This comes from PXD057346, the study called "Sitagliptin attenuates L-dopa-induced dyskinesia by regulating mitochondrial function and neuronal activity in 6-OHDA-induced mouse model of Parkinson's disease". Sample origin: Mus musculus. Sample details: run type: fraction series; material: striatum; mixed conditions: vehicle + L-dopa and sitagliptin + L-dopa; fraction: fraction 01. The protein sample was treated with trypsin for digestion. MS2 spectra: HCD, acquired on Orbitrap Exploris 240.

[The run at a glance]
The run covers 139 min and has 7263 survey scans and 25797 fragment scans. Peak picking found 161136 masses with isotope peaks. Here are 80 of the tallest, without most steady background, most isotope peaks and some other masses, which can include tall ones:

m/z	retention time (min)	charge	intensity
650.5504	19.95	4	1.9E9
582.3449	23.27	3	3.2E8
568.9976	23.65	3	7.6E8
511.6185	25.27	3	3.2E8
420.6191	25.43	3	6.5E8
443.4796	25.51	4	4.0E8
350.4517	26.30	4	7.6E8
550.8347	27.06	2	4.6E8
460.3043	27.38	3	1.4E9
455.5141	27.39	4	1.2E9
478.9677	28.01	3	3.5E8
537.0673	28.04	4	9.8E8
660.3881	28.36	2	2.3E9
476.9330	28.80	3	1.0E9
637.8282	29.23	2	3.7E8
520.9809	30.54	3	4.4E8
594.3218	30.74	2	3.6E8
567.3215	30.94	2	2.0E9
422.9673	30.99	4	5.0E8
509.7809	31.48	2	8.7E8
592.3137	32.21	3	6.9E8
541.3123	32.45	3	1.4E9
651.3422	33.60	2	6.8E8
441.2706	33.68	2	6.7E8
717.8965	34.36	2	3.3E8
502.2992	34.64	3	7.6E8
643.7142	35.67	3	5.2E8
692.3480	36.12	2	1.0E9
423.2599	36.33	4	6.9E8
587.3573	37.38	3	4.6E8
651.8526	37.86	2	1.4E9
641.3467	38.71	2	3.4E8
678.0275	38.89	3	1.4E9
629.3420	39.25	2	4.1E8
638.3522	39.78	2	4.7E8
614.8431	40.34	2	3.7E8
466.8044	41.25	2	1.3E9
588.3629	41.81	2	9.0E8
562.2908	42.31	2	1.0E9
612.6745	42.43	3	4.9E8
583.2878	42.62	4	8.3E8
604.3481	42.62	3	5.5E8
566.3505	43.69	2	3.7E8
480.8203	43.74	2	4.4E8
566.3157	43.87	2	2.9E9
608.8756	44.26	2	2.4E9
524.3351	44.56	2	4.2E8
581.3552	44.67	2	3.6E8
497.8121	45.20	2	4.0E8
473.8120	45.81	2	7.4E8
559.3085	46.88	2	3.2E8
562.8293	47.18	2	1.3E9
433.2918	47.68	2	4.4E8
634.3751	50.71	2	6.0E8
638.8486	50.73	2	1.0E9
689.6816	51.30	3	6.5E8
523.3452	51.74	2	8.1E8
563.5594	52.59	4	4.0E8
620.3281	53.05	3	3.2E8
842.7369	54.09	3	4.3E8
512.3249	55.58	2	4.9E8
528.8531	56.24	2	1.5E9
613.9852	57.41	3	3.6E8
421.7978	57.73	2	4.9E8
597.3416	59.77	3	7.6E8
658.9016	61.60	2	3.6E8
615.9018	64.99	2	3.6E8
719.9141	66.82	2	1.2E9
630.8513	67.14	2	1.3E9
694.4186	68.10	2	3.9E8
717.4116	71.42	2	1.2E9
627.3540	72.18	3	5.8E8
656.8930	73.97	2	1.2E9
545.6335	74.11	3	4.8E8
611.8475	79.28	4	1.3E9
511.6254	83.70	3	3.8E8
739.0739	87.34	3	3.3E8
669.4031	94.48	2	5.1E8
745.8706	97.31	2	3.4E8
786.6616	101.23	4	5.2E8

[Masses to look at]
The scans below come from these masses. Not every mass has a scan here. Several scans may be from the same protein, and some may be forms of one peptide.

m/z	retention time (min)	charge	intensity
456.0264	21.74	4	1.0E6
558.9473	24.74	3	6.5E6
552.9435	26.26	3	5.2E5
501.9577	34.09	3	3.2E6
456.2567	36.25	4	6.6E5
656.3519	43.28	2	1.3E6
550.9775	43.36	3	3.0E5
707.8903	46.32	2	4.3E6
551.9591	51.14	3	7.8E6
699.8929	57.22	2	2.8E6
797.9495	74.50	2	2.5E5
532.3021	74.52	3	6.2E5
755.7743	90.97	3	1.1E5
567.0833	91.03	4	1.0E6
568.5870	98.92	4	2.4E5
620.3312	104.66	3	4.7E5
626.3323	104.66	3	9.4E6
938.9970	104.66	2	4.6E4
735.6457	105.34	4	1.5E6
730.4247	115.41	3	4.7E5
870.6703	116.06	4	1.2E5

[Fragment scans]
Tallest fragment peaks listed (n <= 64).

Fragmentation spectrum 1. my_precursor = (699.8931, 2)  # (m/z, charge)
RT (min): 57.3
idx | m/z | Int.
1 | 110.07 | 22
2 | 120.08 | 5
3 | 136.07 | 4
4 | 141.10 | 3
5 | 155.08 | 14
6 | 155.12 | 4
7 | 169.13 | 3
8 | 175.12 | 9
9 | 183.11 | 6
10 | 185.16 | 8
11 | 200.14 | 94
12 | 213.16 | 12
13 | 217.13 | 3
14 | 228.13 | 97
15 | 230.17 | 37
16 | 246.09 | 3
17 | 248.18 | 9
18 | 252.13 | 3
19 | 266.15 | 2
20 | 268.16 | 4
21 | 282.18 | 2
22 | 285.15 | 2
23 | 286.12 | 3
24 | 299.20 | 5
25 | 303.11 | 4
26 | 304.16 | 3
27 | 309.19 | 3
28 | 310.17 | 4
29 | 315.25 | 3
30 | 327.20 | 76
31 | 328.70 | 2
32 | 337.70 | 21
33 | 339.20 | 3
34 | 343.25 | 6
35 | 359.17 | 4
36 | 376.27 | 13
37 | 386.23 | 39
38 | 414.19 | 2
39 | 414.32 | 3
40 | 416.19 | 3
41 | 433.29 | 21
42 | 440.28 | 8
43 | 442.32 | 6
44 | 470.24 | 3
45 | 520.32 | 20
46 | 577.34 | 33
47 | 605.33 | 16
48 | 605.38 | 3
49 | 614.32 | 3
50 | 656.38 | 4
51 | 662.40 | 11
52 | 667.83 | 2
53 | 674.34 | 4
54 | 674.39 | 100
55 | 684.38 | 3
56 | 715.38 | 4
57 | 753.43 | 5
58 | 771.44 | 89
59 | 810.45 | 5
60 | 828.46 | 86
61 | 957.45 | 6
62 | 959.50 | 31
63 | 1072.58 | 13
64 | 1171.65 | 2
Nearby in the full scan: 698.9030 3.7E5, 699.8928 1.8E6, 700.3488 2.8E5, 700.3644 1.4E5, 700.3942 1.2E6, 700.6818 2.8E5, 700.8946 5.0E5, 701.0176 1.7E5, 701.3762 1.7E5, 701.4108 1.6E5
Explained peaks: 376.27: y1; 433.29: y2; 520.32: y3; 577.34: y4; 674.39: y5; 771.44: y6; 386.23: y6²⁺; 828.46: y7; 959.50: y8; 1072.58: y9; 1171.65: y10; 228.13: b2; 327.20: b3; 440.28: b4; 656.38: y5-H2O; 753.43: y6-H2O; 810.45: y7-H2O; 309.19: b3-H2O; 310.17: b3-NH3; 200.14: a2; 299.20: a3; 155.08: GP internal; 185.16: IV-CO internal; 213.16: IV internal; 252.13: GPP internal; 286.12: MGP internal; 230.17: intact tag
Leading candidate: NIVLMGPPGSGK[+229.1629], very high, 99%

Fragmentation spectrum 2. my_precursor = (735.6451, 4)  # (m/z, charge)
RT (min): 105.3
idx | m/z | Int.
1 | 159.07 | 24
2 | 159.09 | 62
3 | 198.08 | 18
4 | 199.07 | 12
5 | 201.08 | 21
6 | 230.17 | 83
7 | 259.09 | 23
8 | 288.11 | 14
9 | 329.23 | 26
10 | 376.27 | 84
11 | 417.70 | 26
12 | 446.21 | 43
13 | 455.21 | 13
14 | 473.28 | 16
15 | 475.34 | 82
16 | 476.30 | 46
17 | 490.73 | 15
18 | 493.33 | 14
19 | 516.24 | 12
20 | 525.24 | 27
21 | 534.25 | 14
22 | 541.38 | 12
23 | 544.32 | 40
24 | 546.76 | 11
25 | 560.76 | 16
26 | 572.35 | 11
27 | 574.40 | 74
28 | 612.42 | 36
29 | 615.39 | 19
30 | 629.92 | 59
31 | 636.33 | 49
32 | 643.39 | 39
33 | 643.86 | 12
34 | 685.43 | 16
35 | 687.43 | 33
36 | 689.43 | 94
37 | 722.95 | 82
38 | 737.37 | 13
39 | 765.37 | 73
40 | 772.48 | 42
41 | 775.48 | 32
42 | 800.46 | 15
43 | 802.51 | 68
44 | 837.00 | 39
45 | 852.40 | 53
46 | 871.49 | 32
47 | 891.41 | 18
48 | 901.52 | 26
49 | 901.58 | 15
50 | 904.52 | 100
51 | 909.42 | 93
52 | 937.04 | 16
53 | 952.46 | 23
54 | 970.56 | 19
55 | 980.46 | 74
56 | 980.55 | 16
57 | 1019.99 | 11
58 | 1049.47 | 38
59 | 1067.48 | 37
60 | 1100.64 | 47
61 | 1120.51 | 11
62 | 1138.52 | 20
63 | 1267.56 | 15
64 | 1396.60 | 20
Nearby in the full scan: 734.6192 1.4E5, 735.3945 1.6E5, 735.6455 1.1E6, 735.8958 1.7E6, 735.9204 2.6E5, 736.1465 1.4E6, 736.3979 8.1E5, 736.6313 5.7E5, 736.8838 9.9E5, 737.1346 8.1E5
Explained peaks: 376.27: y1; 475.34: y2; 574.40: y3; 689.43: y4; 802.51: y5; 901.58: y6; 629.92: y7²⁺; 687.43: y8²⁺; 722.95: y9²⁺; 772.48: y10²⁺; 837.00: y11²⁺; 901.52: y12²⁺; 937.04: y13²⁺; 980.55: y14²⁺; 329.23: b1; 476.30: b2; 636.33: b3; 765.37: b4; 852.40: b5; 909.42: b6; 980.46: b7; 1067.48: b8; 1138.52: b9; 1267.56: b10; 1396.60: b11; 1019.99: b15²⁺; 891.41: b6-H2O; 1049.47: b8-H2O; 1120.51: b9-H2O; 737.37: a4; 952.46: a7; 159.07: AS internal; 201.08: AE internal; 259.09: EE internal; 288.11: SAE internal; 473.28: DK[+229.1629] internal; 544.32: ADK[+229.1629] internal; 572.35: DK[+229.1629]V internal; 643.39: VADK[+229.1629] internal; 685.43: DK[+229.1629]VL internal; 230.17: intact tag
Leading candidate: [+229.1629]-VFC[+57.0215]ESGASAEEVADK[+229.1629]VLDVVK[+229.1629], very high, 99%

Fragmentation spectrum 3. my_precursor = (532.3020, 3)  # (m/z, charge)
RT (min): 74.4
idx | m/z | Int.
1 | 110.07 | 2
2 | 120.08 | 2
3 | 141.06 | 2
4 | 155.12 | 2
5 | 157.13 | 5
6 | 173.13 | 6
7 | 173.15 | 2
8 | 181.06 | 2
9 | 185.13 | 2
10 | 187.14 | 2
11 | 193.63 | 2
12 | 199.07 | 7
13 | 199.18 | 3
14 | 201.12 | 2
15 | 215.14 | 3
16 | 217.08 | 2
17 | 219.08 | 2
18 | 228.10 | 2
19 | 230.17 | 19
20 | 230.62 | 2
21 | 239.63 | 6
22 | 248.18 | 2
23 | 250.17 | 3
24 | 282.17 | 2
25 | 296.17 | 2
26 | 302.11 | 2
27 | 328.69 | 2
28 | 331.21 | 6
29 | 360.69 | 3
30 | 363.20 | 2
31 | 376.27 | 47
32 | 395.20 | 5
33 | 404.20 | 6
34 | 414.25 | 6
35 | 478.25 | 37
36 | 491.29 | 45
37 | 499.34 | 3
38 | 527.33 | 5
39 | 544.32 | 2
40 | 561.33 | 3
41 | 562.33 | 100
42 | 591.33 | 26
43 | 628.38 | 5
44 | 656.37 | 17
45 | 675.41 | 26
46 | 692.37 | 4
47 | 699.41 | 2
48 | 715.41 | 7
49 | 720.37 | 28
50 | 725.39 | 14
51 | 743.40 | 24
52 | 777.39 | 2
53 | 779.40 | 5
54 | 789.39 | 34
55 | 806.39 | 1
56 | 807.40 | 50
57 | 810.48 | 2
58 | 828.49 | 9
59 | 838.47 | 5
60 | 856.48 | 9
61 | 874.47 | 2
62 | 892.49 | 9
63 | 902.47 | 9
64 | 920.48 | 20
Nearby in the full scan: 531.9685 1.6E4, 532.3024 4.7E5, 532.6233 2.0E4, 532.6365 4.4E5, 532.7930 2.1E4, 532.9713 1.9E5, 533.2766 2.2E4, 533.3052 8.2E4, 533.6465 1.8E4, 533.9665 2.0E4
Explained peaks: 376.27: y1; 491.29: y2; 562.33: y3; 675.41: y4; 331.21: b1; 478.25: b2; 591.33: b3; 720.37: b4; 807.40: b5; 920.48: b6; 544.32: y3-H2O; 414.25: b2-CH4SO; 527.33: b3-CH4SO; 656.37: b4-CH4SO; 743.40: b5-CH4SO; 789.39: b5-H2O; 856.48: b6-CH4SO; 902.47: b6-H2O; 692.37: a4; 779.40: a5; 892.49: a6; 157.13: IA-CO internal; 173.13: SL-CO internal; 185.13: IA internal; 199.07: ES-H2O internal; 201.12: SL internal; 217.08: ES internal; 230.17: intact tag
Leading candidate: [+229.1629]-TM[+15.9949]LESLIADK[+229.1629], very high, 99%

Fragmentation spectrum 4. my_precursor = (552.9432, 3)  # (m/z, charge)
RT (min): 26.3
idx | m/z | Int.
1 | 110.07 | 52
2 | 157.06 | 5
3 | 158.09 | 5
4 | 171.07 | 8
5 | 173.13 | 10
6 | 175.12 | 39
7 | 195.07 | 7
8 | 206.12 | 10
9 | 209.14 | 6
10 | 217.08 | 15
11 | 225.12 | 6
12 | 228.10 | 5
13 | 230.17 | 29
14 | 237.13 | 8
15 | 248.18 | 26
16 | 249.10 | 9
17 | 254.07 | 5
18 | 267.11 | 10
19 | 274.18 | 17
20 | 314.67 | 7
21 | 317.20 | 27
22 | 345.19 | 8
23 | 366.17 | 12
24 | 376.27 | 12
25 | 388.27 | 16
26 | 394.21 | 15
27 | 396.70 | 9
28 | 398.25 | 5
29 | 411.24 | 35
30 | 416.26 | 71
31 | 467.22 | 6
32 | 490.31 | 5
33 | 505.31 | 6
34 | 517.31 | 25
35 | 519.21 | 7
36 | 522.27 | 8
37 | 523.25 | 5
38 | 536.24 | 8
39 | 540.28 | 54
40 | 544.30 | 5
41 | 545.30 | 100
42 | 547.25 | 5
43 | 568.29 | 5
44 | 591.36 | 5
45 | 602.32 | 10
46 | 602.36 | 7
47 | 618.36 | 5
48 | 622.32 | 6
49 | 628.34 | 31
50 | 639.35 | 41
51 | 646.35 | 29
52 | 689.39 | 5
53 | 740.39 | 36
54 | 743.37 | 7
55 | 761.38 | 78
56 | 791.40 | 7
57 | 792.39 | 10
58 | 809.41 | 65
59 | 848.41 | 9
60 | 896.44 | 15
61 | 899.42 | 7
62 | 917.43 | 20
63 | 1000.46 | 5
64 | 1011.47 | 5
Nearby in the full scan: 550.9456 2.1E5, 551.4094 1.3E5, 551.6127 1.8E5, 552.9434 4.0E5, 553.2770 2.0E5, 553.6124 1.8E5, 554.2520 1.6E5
Explained peaks: 175.12: y1; 274.18: y2; 411.24: y3; 206.12: y3²⁺; 540.28: y4; 639.35: y5; 740.39: y6; 809.41: y7; 896.44: y8; 1011.47: y9; 317.20: b1; 416.26: b2; 545.30: b3; 646.35: b4; 761.38: b5; 848.41: b6; 917.43: b7; 158.09: y1-NH3; 394.21: y3-NH3; 522.27: y4-H2O; 523.25: y4-NH3; 622.32: y5-NH3; 791.40: y7-H2O; 792.39: y7-NH3; 396.70: y7-NH3²⁺; 398.25: b2-H2O; 628.34: b4-H2O; 743.37: b5-H2O; 899.42: b7-H2O; 1000.46: b8-H2O; 388.27: a2; 517.31: a3; 618.36: a4; 157.06: SS[-18.0106] internal; 171.07: S[-18.0106]T internal; 209.14: HV-CO internal; 217.08: TD internal; 237.13: HV internal; 249.10: EH-H2O internal; 267.11: EH internal; 366.17: VEH internal; 467.22: TVEH internal; 110.07: imm H; 230.17: intact tag
Leading candidate: [+229.1629]-SVETDSS[-18.0106]TVEHVR, high, 90%

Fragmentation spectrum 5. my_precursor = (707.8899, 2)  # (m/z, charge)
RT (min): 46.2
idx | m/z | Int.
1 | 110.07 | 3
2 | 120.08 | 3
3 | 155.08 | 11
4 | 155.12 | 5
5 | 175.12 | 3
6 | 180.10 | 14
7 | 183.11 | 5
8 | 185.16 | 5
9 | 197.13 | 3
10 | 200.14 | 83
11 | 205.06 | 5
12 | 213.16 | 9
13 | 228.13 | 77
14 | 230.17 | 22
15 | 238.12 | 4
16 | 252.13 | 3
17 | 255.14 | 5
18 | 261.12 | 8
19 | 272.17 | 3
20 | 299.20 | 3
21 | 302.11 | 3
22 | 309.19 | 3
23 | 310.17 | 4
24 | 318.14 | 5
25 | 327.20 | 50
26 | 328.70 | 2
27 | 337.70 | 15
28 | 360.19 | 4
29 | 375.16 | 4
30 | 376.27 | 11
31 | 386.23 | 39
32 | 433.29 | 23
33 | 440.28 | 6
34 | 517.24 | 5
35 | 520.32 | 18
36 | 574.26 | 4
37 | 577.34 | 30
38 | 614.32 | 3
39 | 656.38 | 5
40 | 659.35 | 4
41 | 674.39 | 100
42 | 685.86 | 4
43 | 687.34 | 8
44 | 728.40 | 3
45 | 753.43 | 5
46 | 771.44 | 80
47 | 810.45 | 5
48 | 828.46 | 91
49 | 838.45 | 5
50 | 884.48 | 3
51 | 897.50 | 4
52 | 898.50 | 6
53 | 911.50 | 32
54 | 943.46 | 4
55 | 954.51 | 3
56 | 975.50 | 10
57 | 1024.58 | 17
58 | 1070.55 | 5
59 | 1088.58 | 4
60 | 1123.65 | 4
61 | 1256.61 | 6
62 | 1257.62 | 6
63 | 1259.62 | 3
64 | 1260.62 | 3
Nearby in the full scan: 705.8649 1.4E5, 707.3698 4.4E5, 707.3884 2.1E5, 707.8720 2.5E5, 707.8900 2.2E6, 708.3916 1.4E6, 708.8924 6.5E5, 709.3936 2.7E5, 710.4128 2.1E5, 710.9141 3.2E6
Compared with scan 1, the neutral mass is about 15.99 Da heavier. The peaks in common include that scan's y1, y2, y3, y4, y5, y6, y6²⁺ and y7. Shifted by that mass: scan 1's y8 to 975.50, y9 to 1088.58.
Explained peaks: 376.27: y1; 433.29: y2; 520.32: y3; 577.34: y4; 674.39: y5; 771.44: y6; 386.23: y6²⁺; 828.46: y7; 975.50: y8; 1088.58: y9; 228.13: b2; 327.20: b3; 440.28: b4; 656.38: y5-H2O; 753.43: y6-H2O; 810.45: y7-H2O; 911.50: y8-CH4SO; 1024.58: y9-CH4SO; 1123.65: y10-CH4SO; 309.19: b3-H2O; 310.17: b3-NH3; 200.14: a2; 299.20: a3; 155.08: GP internal; 185.16: IV-CO internal; 205.06: M[+15.9949]G internal; 213.16: IV internal; 252.13: GPP internal; 261.12: LM[+15.9949] internal; 302.11: M[+15.9949]GP internal; 318.14: LM[+15.9949]G internal; 360.19: VLM[+15.9949] internal; 230.17: intact tag
Leading candidate: NIVLM[+15.9949]GPPGSGK[+229.1629], very high, 99%

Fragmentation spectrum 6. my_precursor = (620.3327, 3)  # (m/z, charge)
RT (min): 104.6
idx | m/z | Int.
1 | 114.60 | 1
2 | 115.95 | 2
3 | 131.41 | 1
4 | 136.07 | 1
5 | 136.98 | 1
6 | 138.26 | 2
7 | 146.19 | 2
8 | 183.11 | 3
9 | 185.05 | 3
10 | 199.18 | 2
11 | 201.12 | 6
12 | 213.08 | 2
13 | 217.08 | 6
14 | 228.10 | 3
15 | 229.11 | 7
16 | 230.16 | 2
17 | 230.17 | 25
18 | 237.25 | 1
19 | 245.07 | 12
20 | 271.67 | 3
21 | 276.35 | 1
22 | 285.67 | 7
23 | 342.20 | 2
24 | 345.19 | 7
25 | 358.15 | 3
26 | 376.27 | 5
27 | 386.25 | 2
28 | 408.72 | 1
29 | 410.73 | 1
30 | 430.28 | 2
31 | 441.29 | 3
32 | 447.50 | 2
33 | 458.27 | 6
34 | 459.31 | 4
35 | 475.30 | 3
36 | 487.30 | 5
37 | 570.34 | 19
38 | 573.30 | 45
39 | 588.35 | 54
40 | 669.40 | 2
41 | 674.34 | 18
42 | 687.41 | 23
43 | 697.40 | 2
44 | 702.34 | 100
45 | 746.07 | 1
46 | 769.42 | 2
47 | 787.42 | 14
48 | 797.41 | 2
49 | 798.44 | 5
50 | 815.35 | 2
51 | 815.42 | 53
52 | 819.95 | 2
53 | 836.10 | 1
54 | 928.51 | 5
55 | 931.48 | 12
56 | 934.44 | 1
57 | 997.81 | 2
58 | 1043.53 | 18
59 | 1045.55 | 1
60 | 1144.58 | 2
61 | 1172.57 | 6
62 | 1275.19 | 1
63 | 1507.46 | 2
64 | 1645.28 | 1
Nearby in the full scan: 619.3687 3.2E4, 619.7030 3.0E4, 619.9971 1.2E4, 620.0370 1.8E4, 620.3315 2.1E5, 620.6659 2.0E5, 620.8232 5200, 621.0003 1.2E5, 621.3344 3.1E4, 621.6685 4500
Explained peaks: 376.27: y1; 459.31: y2; 230.16: y2²⁺; 588.35: y3; 687.41: y4; 931.48: y6; 345.19: b1; 458.27: b2; 573.30: b3; 702.34: b4; 815.42: b5; 928.51: b6; 1043.53: b7; 1172.57: b8; 441.29: y2-H2O; 570.34: y3-H2O; 285.67: y3-H2O²⁺; 669.40: y4-H2O; 798.44: y5-H2O; 797.41: b5-H2O; 430.28: a2; 674.34: a4; 787.42: a5; 201.12: LD-CO internal; 213.08: ET[-18.0106] internal; 217.08: DE-CO internal; 229.11: LD internal; 245.07: DE internal; 342.20: LLD internal; 358.15: LDE internal; 230.17: intact tag
Leading candidate: [+229.1629]-DLDELLDEVET[-18.0106]K[+229.1629], high, 90%

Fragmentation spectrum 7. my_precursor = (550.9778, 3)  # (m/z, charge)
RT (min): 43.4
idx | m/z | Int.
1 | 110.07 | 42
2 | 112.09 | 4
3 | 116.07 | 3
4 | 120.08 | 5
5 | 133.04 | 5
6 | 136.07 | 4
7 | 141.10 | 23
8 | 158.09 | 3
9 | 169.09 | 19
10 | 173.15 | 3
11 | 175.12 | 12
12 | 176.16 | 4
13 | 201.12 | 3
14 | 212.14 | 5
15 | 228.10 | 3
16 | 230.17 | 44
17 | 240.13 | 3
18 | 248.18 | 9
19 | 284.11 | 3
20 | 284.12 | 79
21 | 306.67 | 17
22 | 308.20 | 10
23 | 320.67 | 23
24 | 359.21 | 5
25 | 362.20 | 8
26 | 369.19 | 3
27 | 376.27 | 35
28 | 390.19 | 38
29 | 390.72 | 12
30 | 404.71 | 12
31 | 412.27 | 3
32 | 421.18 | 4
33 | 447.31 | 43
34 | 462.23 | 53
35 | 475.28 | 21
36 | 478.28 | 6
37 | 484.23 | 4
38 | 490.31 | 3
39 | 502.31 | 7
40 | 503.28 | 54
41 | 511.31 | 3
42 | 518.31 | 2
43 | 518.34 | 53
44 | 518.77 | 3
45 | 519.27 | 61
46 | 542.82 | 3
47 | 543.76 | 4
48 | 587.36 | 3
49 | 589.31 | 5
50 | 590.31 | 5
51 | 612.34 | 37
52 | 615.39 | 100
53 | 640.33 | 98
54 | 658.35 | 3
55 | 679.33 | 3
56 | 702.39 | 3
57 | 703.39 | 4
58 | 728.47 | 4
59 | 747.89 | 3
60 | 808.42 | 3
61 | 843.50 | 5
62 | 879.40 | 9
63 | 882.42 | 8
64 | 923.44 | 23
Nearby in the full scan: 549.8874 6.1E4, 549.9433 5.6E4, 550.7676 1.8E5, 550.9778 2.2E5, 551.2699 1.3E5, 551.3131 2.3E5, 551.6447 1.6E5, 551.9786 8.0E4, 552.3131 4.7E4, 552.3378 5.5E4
Explained peaks: 376.27: y1; 447.31: y2; 518.34: y3; 615.39: y4; 308.20: y4²⁺; 728.47: y5; 843.50: y6; 390.19: b1; 503.28: b2; 640.33: b3; 320.67: b3²⁺; 369.19: b4²⁺; 808.42: b5; 404.71: b5²⁺; 923.44: b6; 462.23: b6²⁺; 518.77: b7²⁺; 362.20: a1; 475.28: a2; 612.34: a3; 141.10: PA-CO internal; 169.09: PA internal; 240.13: PAA internal; 284.12: PAD internal; 421.18: HPAD internal; 110.07: imm H; 133.04: imm C(cam); 230.17: intact tag
Leading candidate: [+229.1629]-C[+57.0215]IHPADIPAAK[+229.1629], very high, 99%

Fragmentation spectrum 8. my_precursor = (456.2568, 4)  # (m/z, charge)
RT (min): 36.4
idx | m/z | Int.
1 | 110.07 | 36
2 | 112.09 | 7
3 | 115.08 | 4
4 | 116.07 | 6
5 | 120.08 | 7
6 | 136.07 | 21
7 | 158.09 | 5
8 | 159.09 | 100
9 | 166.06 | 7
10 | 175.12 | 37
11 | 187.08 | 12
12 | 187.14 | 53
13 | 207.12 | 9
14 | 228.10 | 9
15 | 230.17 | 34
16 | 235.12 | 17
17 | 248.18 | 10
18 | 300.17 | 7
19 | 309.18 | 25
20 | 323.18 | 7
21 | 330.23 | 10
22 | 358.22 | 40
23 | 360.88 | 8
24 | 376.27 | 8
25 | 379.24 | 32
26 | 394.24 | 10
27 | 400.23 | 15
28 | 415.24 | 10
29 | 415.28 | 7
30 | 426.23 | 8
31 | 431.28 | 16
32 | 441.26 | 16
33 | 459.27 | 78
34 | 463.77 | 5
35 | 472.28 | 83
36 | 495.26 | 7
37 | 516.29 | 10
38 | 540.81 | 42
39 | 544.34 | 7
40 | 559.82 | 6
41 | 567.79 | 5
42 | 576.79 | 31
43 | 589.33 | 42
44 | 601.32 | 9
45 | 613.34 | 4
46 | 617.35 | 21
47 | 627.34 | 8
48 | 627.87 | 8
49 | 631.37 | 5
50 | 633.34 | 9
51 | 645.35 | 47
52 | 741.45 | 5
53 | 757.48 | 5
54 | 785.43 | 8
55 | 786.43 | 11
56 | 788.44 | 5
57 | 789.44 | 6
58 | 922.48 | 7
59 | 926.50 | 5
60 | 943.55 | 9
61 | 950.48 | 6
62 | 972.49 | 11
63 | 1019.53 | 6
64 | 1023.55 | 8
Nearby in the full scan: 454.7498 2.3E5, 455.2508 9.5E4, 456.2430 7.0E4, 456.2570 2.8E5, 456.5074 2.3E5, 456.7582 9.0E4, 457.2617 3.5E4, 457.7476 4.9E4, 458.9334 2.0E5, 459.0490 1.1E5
Explained peaks: 175.12: y1; 400.23: y4; 757.48: y5; 379.24: y5²⁺; 943.55: y6; 472.28: y6²⁺; 540.81: y7²⁺; 360.88: y7³⁺; 589.33: y8²⁺; 358.22: b1; 459.27: b2; 645.35: b3; 158.09: y1-NH3; 463.77: y6-NH3²⁺; 441.26: b2-H2O; 627.34: b3-H2O; 330.23: a1; 431.28: a2; 617.35: a3; 207.12: PH-CO internal; 235.12: PH internal; 415.28: K[+229.1629]G internal; 544.34: WK[+229.1629] internal; 110.07: imm H; 112.09: imm R-NH3; 159.09: imm W; 230.17: intact tag
Leading candidate: [+229.1629]-QTWPHWK[+229.1629]GPAR, very high, 99%

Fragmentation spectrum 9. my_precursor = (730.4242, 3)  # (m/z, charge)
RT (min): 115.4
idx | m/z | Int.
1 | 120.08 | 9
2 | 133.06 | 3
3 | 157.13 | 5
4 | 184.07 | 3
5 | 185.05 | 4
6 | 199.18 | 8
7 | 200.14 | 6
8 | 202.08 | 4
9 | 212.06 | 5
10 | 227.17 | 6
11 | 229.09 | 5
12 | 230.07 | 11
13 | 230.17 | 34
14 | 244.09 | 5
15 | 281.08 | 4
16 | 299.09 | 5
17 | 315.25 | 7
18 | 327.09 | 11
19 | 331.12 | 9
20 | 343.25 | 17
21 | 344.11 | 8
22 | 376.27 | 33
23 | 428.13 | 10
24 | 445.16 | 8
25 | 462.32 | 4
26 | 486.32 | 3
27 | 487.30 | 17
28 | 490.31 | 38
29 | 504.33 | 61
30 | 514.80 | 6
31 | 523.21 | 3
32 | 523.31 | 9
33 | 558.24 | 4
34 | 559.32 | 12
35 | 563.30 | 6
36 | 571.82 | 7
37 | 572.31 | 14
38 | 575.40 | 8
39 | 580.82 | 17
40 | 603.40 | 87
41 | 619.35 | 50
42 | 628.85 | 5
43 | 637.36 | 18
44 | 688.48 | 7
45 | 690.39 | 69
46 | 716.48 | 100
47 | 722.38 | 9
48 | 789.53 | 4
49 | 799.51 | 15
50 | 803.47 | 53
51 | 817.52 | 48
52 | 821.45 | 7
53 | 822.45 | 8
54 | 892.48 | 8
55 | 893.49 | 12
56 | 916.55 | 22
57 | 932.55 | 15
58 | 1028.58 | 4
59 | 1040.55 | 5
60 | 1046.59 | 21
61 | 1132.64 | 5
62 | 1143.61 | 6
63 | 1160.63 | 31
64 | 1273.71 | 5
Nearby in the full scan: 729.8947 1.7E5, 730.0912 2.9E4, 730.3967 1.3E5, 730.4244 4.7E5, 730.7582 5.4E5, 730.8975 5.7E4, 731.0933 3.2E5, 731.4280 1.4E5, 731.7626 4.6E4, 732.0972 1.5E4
Explained peaks: 376.27: y1; 504.33: y2; 619.35: y3; 690.39: y4; 803.47: y5; 916.55: y6; 343.25: b1; 490.31: b2; 603.40: b3; 716.48: b4; 817.52: b5; 932.55: b6; 1046.59: b7; 1160.63: b8; 1273.71: b9; 486.32: y2-H2O; 487.30: y2-NH3; 799.51: b5-H2O; 1028.58: b7-H2O; 1143.61: b8-NH3; 315.25: a1; 462.32: a2; 575.40: a3; 688.48: a4; 789.53: a5; 1132.64: a8; 199.18: LL-CO internal; 202.08: N[+0.9840]N-CO internal; 227.17: LL internal; 229.09: NN internal; 230.07: N[+0.9840]N internal; 244.09: DQ internal; 331.12: TN[+0.9840]N internal; 344.11: N[+0.9840]NN internal; 445.16: TN[+0.9840]NN internal; 120.08: imm F; 230.17: intact tag
Leading candidate: [+229.1629]-IFLLTN[+0.9840]NNLLLADQK[+229.1629], high, 95%

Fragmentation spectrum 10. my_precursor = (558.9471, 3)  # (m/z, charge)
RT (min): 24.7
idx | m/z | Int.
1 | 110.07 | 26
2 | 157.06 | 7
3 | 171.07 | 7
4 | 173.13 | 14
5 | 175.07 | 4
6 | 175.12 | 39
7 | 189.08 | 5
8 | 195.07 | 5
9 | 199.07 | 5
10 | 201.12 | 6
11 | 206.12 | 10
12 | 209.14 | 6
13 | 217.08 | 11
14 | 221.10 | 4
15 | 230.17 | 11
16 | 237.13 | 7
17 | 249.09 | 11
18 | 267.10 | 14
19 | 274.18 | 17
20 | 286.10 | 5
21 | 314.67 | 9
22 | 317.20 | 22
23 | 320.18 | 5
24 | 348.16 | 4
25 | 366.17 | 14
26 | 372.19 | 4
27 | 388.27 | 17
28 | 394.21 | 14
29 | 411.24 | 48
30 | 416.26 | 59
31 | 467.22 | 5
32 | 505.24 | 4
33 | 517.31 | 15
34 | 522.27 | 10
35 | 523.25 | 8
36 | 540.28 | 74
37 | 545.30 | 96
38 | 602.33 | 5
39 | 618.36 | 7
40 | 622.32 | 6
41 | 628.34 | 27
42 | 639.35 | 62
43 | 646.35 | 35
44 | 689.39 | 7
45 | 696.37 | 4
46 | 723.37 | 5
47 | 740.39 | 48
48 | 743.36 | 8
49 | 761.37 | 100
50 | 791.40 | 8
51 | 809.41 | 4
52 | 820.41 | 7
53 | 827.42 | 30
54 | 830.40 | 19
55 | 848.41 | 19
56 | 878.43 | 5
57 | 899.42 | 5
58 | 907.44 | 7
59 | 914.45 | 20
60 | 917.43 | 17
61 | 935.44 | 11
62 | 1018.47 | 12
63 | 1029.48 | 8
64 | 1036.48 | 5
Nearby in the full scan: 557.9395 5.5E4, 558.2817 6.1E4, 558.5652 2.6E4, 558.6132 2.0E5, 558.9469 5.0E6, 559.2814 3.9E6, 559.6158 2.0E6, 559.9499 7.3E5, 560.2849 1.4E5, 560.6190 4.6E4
Against scan 4, the neutral mass is about 18.01 Da heavier. Recurring here: scan 4's b6, y1, y2, y3, y3²⁺, y4, y5 and y6. Shifted by that mass: that scan's b7 to 935.44, y7 to 827.42, y8 to 914.45, y9 to 1029.48.
Explained peaks: 175.12: y1; 274.18: y2; 411.24: y3; 206.12: y3²⁺; 540.28: y4; 639.35: y5; 320.18: y5²⁺; 740.39: y6; 827.42: y7; 914.45: y8; 1029.48: y9; 317.20: b1; 416.26: b2; 545.30: b3; 646.35: b4; 761.37: b5; 848.41: b6; 935.44: b7; 1036.48: b8; 394.21: y3-NH3; 522.27: y4-H2O; 523.25: y4-NH3; 622.32: y5-NH3; 723.37: y6-NH3; 809.41: y7-H2O; 628.34: b4-H2O; 743.36: b5-H2O; 830.40: b6-H2O; 917.43: b7-H2O; 1018.47: b8-H2O; 388.27: a2; 517.31: a3; 618.36: a4; 820.41: a6; 907.44: a7; 157.06: SS-H2O internal; 171.07: ST-H2O internal; 173.13: TV-CO internal; 175.07: SS internal; 189.08: ST internal; 199.07: TD-H2O internal; 201.12: TV internal; 209.14: HV-CO internal; 217.08: TD internal; 237.13: HV internal; 249.09: EH-H2O internal; 267.10: EH internal; 348.16: VEH-H2O internal; 366.17: VEH internal; 467.22: TVEH internal; 110.07: imm H; 230.17: intact tag
Leading candidate: [+229.1629]-SVETDSSTVEHVR, very high, 99%

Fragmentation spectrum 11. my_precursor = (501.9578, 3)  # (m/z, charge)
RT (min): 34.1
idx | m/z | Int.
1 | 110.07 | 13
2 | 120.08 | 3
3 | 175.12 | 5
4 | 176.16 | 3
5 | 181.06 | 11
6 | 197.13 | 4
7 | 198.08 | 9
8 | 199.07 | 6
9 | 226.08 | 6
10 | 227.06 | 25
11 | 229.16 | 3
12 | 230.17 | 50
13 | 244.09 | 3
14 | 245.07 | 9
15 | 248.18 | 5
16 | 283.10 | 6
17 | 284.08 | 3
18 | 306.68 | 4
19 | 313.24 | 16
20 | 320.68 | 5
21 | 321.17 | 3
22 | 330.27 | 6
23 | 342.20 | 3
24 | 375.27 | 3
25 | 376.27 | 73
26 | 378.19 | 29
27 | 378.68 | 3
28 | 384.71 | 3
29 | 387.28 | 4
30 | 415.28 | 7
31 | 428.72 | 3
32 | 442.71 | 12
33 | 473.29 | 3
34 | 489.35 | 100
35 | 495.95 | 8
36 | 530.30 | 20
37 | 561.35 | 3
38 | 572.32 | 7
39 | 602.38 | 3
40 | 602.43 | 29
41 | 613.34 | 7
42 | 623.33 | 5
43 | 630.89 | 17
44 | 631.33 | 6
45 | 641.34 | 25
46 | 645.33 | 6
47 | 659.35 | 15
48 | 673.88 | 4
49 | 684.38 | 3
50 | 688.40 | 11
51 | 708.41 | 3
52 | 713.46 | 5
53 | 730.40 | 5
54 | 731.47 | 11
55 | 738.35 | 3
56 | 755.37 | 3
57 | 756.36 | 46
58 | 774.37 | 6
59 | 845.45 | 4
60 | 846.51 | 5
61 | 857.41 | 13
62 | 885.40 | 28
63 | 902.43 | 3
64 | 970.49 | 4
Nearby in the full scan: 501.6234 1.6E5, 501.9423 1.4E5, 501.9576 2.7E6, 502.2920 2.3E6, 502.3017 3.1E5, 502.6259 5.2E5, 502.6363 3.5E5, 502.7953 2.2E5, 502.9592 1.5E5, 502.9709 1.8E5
Explained peaks: 376.27: y1; 489.35: y2; 602.43: y3; 731.47: y4; 602.38: y6²⁺; 630.89: y7²⁺; 688.40: y8²⁺; 244.09: b2; 902.43: b6; 713.46: y4-H2O; 226.08: b2-H2O; 227.06: b2-NH3; 283.10: b3-H2O; 284.08: b3-NH3; 641.34: b4-NH3; 320.68: b4-H2O²⁺; 321.17: b4-NH3²⁺; 755.37: b5-H2O; 756.36: b5-NH3; 378.19: b5-H2O²⁺; 378.68: b5-NH3²⁺; 885.40: b6-NH3; 442.71: b6-H2O²⁺; 495.95: precursor-H2O³⁺; 245.07: DE internal; 387.28: GK[+229.1629]-CO internal; 415.28: GK[+229.1629] internal; 473.29: K[+229.1629]D internal; 530.30: DGK[+229.1629] internal; 645.33: DGK[+229.1629]D internal; 659.35: GK[+229.1629]DE internal; 230.17: intact tag
Leading candidate: QDGK[+229.1629]DEIIK[+229.1629], very high, 99%

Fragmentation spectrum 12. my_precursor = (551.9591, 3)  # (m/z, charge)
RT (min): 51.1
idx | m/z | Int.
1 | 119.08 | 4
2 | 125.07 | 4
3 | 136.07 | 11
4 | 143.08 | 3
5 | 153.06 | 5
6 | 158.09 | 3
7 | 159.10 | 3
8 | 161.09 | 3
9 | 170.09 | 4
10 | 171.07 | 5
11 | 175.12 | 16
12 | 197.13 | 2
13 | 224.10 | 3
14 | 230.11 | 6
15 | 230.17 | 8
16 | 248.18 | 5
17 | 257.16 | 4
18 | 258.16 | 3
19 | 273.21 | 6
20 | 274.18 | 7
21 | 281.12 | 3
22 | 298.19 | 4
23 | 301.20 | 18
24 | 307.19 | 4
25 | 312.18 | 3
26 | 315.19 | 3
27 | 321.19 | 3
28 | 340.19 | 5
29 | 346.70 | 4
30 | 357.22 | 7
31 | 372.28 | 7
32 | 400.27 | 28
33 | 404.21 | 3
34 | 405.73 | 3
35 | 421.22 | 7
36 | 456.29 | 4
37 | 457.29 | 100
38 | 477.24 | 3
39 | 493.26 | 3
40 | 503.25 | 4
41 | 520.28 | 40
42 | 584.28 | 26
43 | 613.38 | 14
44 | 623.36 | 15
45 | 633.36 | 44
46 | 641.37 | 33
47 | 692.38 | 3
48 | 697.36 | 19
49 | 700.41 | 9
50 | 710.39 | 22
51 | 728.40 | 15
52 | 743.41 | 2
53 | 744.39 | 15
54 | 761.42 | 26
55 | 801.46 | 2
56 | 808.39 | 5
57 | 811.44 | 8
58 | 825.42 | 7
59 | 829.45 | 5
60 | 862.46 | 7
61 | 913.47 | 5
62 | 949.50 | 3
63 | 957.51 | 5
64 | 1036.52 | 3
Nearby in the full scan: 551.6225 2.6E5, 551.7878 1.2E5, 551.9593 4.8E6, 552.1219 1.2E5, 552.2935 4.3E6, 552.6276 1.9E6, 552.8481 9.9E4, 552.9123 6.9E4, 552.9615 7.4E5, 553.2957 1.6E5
Explained peaks: 175.12: y1; 274.18: y2; 421.22: y3; 584.28: y4; 697.36: y5; 825.42: y6; 301.20: b1; 400.27: b2; 457.29: b3; 641.37: b5; 728.40: b6; 829.45: b7; 957.51: b8; 158.09: y1-NH3; 257.16: y2-NH3; 357.22: y3-CH4SO; 520.28: y4-CH4SO; 633.36: y5-CH4SO; 761.42: y6-CH4SO; 808.39: y6-NH3; 862.46: y7-CH4SO; 949.50: y8-CH4SO; 1036.52: y9-CH4SO; 623.36: b5-H2O; 710.39: b6-H2O; 811.44: b7-H2O; 273.21: a1; 372.28: a2; 613.38: a5; 700.41: a6; 230.11: TQ internal; 136.07: imm Y; 230.17: intact tag
Leading candidate: [+229.1629]-AVGPSSTQLYM[+15.9949]VR, very high, 99%

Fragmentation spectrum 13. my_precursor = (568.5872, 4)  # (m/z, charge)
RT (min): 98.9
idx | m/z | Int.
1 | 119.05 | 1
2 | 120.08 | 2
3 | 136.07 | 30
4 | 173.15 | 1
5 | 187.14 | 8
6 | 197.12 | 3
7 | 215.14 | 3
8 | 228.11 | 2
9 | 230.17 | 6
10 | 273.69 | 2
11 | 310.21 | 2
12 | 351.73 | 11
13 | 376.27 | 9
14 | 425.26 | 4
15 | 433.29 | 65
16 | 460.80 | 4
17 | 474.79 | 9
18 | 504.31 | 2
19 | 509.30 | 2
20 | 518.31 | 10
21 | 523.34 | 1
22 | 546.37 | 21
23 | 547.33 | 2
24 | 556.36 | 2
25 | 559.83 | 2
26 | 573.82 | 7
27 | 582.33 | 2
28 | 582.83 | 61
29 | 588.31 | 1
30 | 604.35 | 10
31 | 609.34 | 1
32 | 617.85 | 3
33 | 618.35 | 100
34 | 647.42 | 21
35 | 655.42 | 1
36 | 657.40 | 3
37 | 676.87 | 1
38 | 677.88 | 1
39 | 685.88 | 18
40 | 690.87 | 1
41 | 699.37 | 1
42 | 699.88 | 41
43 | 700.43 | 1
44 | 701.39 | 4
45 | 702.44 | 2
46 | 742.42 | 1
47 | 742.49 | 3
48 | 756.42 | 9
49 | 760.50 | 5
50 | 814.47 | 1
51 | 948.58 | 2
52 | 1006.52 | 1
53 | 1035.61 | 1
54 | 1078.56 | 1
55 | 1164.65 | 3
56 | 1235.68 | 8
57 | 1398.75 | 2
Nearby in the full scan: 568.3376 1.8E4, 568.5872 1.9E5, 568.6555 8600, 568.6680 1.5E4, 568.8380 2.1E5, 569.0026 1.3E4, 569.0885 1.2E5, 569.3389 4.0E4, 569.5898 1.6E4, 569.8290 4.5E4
Explained peaks: 376.27: y1; 433.29: y2; 546.37: y3; 273.69: y3²⁺; 647.42: y4; 760.50: y5; 702.44: b2; 351.73: b2²⁺; 425.26: b3²⁺; 948.58: b4; 474.79: b4²⁺; 1035.61: b5; 518.31: b5²⁺; 1164.65: b6; 582.83: b6²⁺; 1235.68: b7; 618.35: b7²⁺; 1398.75: b8; 699.88: b8²⁺; 756.42: b9²⁺; 742.49: y5-H2O; 509.30: b5-H2O²⁺; 573.82: b6-H2O²⁺; 609.34: b7-H2O²⁺; 690.87: b8-H2O²⁺; 187.14: LT-CO internal; 197.12: LT-H2O internal; 215.14: LT internal; 120.08: imm F; 136.07: imm Y; 230.17: intact tag
Leading candidate: [+229.1629]-K[+229.1629]DFVSEAYLLTLGK[+229.1629], low, 60%; or [+229.1629]-K[+229.1629]DFVSEAYLITLGK[+229.1629], very low, 35%
These differ only by I and L, which have the same mass.

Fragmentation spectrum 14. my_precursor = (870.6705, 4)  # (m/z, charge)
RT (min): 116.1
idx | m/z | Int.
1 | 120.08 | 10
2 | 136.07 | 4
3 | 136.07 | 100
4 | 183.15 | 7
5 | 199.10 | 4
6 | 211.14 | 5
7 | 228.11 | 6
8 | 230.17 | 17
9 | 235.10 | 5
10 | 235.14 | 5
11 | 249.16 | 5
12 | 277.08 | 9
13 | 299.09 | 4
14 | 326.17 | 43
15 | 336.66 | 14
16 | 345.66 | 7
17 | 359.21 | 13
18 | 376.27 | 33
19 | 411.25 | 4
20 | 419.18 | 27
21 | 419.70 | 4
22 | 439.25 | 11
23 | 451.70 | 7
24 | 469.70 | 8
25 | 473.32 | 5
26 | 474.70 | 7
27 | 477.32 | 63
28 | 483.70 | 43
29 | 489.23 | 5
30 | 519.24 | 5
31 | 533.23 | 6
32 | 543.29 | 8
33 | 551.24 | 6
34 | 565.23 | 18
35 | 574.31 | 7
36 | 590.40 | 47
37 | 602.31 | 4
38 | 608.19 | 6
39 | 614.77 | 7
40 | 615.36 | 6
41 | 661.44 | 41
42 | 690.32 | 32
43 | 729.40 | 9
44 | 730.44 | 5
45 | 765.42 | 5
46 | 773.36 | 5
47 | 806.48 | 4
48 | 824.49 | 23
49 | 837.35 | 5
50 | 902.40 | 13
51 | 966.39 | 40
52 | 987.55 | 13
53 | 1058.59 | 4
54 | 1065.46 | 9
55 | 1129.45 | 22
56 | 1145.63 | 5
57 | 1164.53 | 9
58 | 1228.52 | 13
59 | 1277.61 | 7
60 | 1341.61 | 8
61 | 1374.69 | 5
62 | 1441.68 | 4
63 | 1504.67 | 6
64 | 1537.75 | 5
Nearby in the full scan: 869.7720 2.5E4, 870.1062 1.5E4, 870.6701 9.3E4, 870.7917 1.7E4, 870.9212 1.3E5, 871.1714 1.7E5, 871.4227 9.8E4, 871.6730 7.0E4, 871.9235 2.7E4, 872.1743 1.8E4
Explained peaks: 376.27: y1; 477.32: y2; 590.40: y3; 661.44: y4; 824.49: y5; 987.55: y6; 1058.59: y7; 1145.63: y8; 1374.69: y10; 1537.75: y11; 359.21: b1; 543.29: b3; 690.32: b4; 837.35: b5; 966.39: b6; 1129.45: b7; 1228.52: b8; 1341.61: b9; 1504.67: b10; 806.48: y5-H2O; 773.36: b5-CH4SO; 902.40: b6-CH4SO; 1065.46: b7-CH4SO; 1164.53: b8-CH4SO; 1277.61: b9-CH4SO; 183.15: PL-CO internal; 211.14: PL internal; 235.10: AY internal; 277.08: M[+15.9949]E internal; 326.17: PLD internal; 439.25: PLDL internal; 489.23: YPLD internal; 602.31: PLDLY internal; 608.19: PSM[+15.9949]M[+15.9949]E internal; 136.07: imm Y; 230.17: intact tag
Leading candidate: [+229.1629]-EPSM[+15.9949]M[+15.9949]EYVLYPLDLYNDSAYYALTK[+229.1629], very high, 99%

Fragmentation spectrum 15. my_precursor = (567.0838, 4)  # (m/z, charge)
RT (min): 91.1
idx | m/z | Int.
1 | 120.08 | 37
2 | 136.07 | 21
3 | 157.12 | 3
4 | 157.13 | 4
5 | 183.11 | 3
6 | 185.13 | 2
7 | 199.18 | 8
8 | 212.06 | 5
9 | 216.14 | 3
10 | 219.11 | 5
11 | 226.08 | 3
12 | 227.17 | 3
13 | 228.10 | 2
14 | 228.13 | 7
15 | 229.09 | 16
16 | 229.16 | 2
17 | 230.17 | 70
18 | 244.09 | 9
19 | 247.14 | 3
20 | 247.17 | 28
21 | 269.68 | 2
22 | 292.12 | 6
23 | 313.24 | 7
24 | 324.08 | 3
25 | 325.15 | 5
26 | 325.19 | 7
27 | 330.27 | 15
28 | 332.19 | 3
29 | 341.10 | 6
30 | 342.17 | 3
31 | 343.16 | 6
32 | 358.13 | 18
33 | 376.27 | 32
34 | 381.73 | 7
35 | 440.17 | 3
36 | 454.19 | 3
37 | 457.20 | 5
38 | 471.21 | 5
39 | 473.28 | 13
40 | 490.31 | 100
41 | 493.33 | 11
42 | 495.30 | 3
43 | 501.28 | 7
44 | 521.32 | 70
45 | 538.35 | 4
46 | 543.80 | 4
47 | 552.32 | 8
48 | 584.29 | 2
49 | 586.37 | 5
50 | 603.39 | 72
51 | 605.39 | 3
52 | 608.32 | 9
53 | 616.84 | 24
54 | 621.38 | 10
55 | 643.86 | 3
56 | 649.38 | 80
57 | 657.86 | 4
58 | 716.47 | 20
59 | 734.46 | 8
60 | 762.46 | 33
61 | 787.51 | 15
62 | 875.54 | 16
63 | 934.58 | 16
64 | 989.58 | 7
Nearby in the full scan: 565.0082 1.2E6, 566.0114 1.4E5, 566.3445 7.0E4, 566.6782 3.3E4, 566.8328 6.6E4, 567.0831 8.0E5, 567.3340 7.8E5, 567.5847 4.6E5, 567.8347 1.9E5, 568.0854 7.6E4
Explained peaks: 376.27: y1; 490.31: y2; 603.39: y3; 716.47: y4; 787.51: y5; 934.58: y6; 521.32: b2; 649.38: b3; 325.19: b3²⁺; 762.46: b4; 381.73: b4²⁺; 875.54: b5; 989.58: b6; 495.30: b6²⁺; 552.32: b7²⁺; 616.84: b8²⁺; 473.28: y2-NH3; 586.37: y3-NH3; 543.80: b7-NH3²⁺; 608.32: b8-NH3²⁺; 657.86: b9-NH3²⁺; 330.27: a1; 493.33: a2; 621.38: a3; 734.46: a4; 157.13: AI-CO internal; 185.13: AI internal; 199.18: IL-CO internal; 219.11: FA internal; 226.08: NE-H2O internal; 227.17: IL internal; 228.13: LN internal; 229.09: NN internal; 244.09: NE internal; 247.14: VF internal; 292.12: YQ internal; 325.15: NEV-H2O internal; 332.19: FAI internal; 342.17: LNN internal; 343.16: NEV internal; 358.13: NNE internal; 457.20: NNEV internal; 471.21: LNNE internal; 120.08: imm F; 136.07: imm Y; 230.17: intact tag
Leading candidate: K[+229.1629]YQILNNEVFAILNK[+229.1629], high, 95%

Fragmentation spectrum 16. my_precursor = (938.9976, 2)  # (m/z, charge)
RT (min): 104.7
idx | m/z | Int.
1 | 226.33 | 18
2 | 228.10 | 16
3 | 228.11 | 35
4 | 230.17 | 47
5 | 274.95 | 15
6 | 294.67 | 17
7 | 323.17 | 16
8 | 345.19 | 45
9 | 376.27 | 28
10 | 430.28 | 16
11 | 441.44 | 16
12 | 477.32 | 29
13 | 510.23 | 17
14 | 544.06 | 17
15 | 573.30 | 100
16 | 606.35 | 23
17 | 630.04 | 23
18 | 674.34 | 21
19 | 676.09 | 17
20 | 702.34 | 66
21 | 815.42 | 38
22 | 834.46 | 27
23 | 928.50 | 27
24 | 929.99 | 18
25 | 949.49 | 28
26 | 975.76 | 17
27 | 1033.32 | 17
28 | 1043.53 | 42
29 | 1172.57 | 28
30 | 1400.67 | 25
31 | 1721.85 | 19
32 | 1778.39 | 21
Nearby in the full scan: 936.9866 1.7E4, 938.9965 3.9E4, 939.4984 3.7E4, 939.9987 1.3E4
Compared with scan 6, the neutral mass is about 18.00 Da heavier. Recurring here: that scan's b1, b3, b4, b5, b6, b7, b8 and y1. Shifted by that mass: that scan's y2 to 477.32, y3 to 606.35, y6 to 949.49.
Explained peaks: 376.27: y1; 477.32: y2; 606.35: y3; 834.46: y5; 949.49: y6; 345.19: b1; 573.30: b3; 702.34: b4; 815.42: b5; 928.50: b6; 1043.53: b7; 1172.57: b8; 1400.67: b10; 430.28: a2; 674.34: a4; 929.99: precursor-H2O²⁺; 230.17: intact tag
Leading candidate: [+229.1629]-DLDELLDEVETK[+229.1629], very high, 99%

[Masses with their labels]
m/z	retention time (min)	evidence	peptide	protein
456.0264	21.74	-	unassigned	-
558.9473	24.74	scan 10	[+229.1629]-SVETDSSTVEHVR	Cyfip2
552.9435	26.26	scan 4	[+229.1629]-SVETDSS[-18.0106]TVEHVR	Cyfip2
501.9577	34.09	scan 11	QDGK[+229.1629]DEIIK[+229.1629]	Cyfip2
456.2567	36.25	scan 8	[+229.1629]-QTWPHWK[+229.1629]GPAR	Myo1b
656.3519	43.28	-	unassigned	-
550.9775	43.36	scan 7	[+229.1629]-C[+57.0215]IHPADIPAAK[+229.1629]	Thnsl1
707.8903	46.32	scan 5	NIVLM[+15.9949]GPPGSGK[+229.1629]	Thnsl1
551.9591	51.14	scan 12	[+229.1629]-AVGPSSTQLYM[+15.9949]VR	Cyfip2 (or a close relative)
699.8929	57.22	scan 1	NIVLMGPPGSGK[+229.1629]	Thnsl1
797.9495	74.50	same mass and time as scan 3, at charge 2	[+229.1629]-TM[+15.9949]LESLIADK[+229.1629]	Cyfip2 (or a close relative)
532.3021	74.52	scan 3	[+229.1629]-TM[+15.9949]LESLIADK[+229.1629]	Cyfip2 (or a close relative)
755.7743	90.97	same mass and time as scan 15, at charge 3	K[+229.1629]YQILNNEVFAILNK[+229.1629]	Cyfip2
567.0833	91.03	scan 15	K[+229.1629]YQILNNEVFAILNK[+229.1629]	Cyfip2
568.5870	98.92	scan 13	[+229.1629]-K[+229.1629]DFVSEAYLLTLGK[+229.1629] (I or L uncertain)	Cyfip2 (or a close relative)
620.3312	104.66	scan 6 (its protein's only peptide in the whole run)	[+229.1629]-DLDELLDEVET[-18.0106]K[+229.1629]	Cfap418 (rests on one peptide)
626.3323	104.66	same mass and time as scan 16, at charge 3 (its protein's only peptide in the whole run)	[+229.1629]-DLDELLDEVETK[+229.1629]	Cfap418 (rests on one peptide)
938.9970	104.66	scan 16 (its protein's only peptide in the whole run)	[+229.1629]-DLDELLDEVETK[+229.1629]	Cfap418 (rests on one peptide)
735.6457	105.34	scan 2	[+229.1629]-VFC[+57.0215]ESGASAEEVADK[+229.1629]VLDVVK[+229.1629]	Thnsl1
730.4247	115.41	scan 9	[+229.1629]-IFLLTN[+0.9840]NNLLLADQK[+229.1629]	Myo1b
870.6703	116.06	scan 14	[+229.1629]-EPSM[+15.9949]M[+15.9949]EYVLYPLDLYNDSAYYALTK[+229.1629]	Cyfip2

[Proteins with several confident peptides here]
- Scans 1, 2, 5 and 7: 3 peptides of Threonine synthase-like 1 (Thnsl1, Q8BH55). These scans cover residues 57-68, 201-221 and 299-309 of its 747 residues.
- Scans 3, 4, 10, 11, 12, 13, 14 and 15: 7 peptides of Cytoplasmic FMR1-interacting protein 2 (Cyfip2, Q5SQX6). These scans cover residues 150-163, 550-572, 656-680, 1188-1196, 1209-1223 and 1227-1239 of its 1253 residues. 3 of the peptides could also come from a close relative.
- Scans 8 and 9: 2 peptides of Unconventional myosin-Ib (Myo1b, P46735). These scans cover residues 651-661 and 978-992 of its 1107 residues.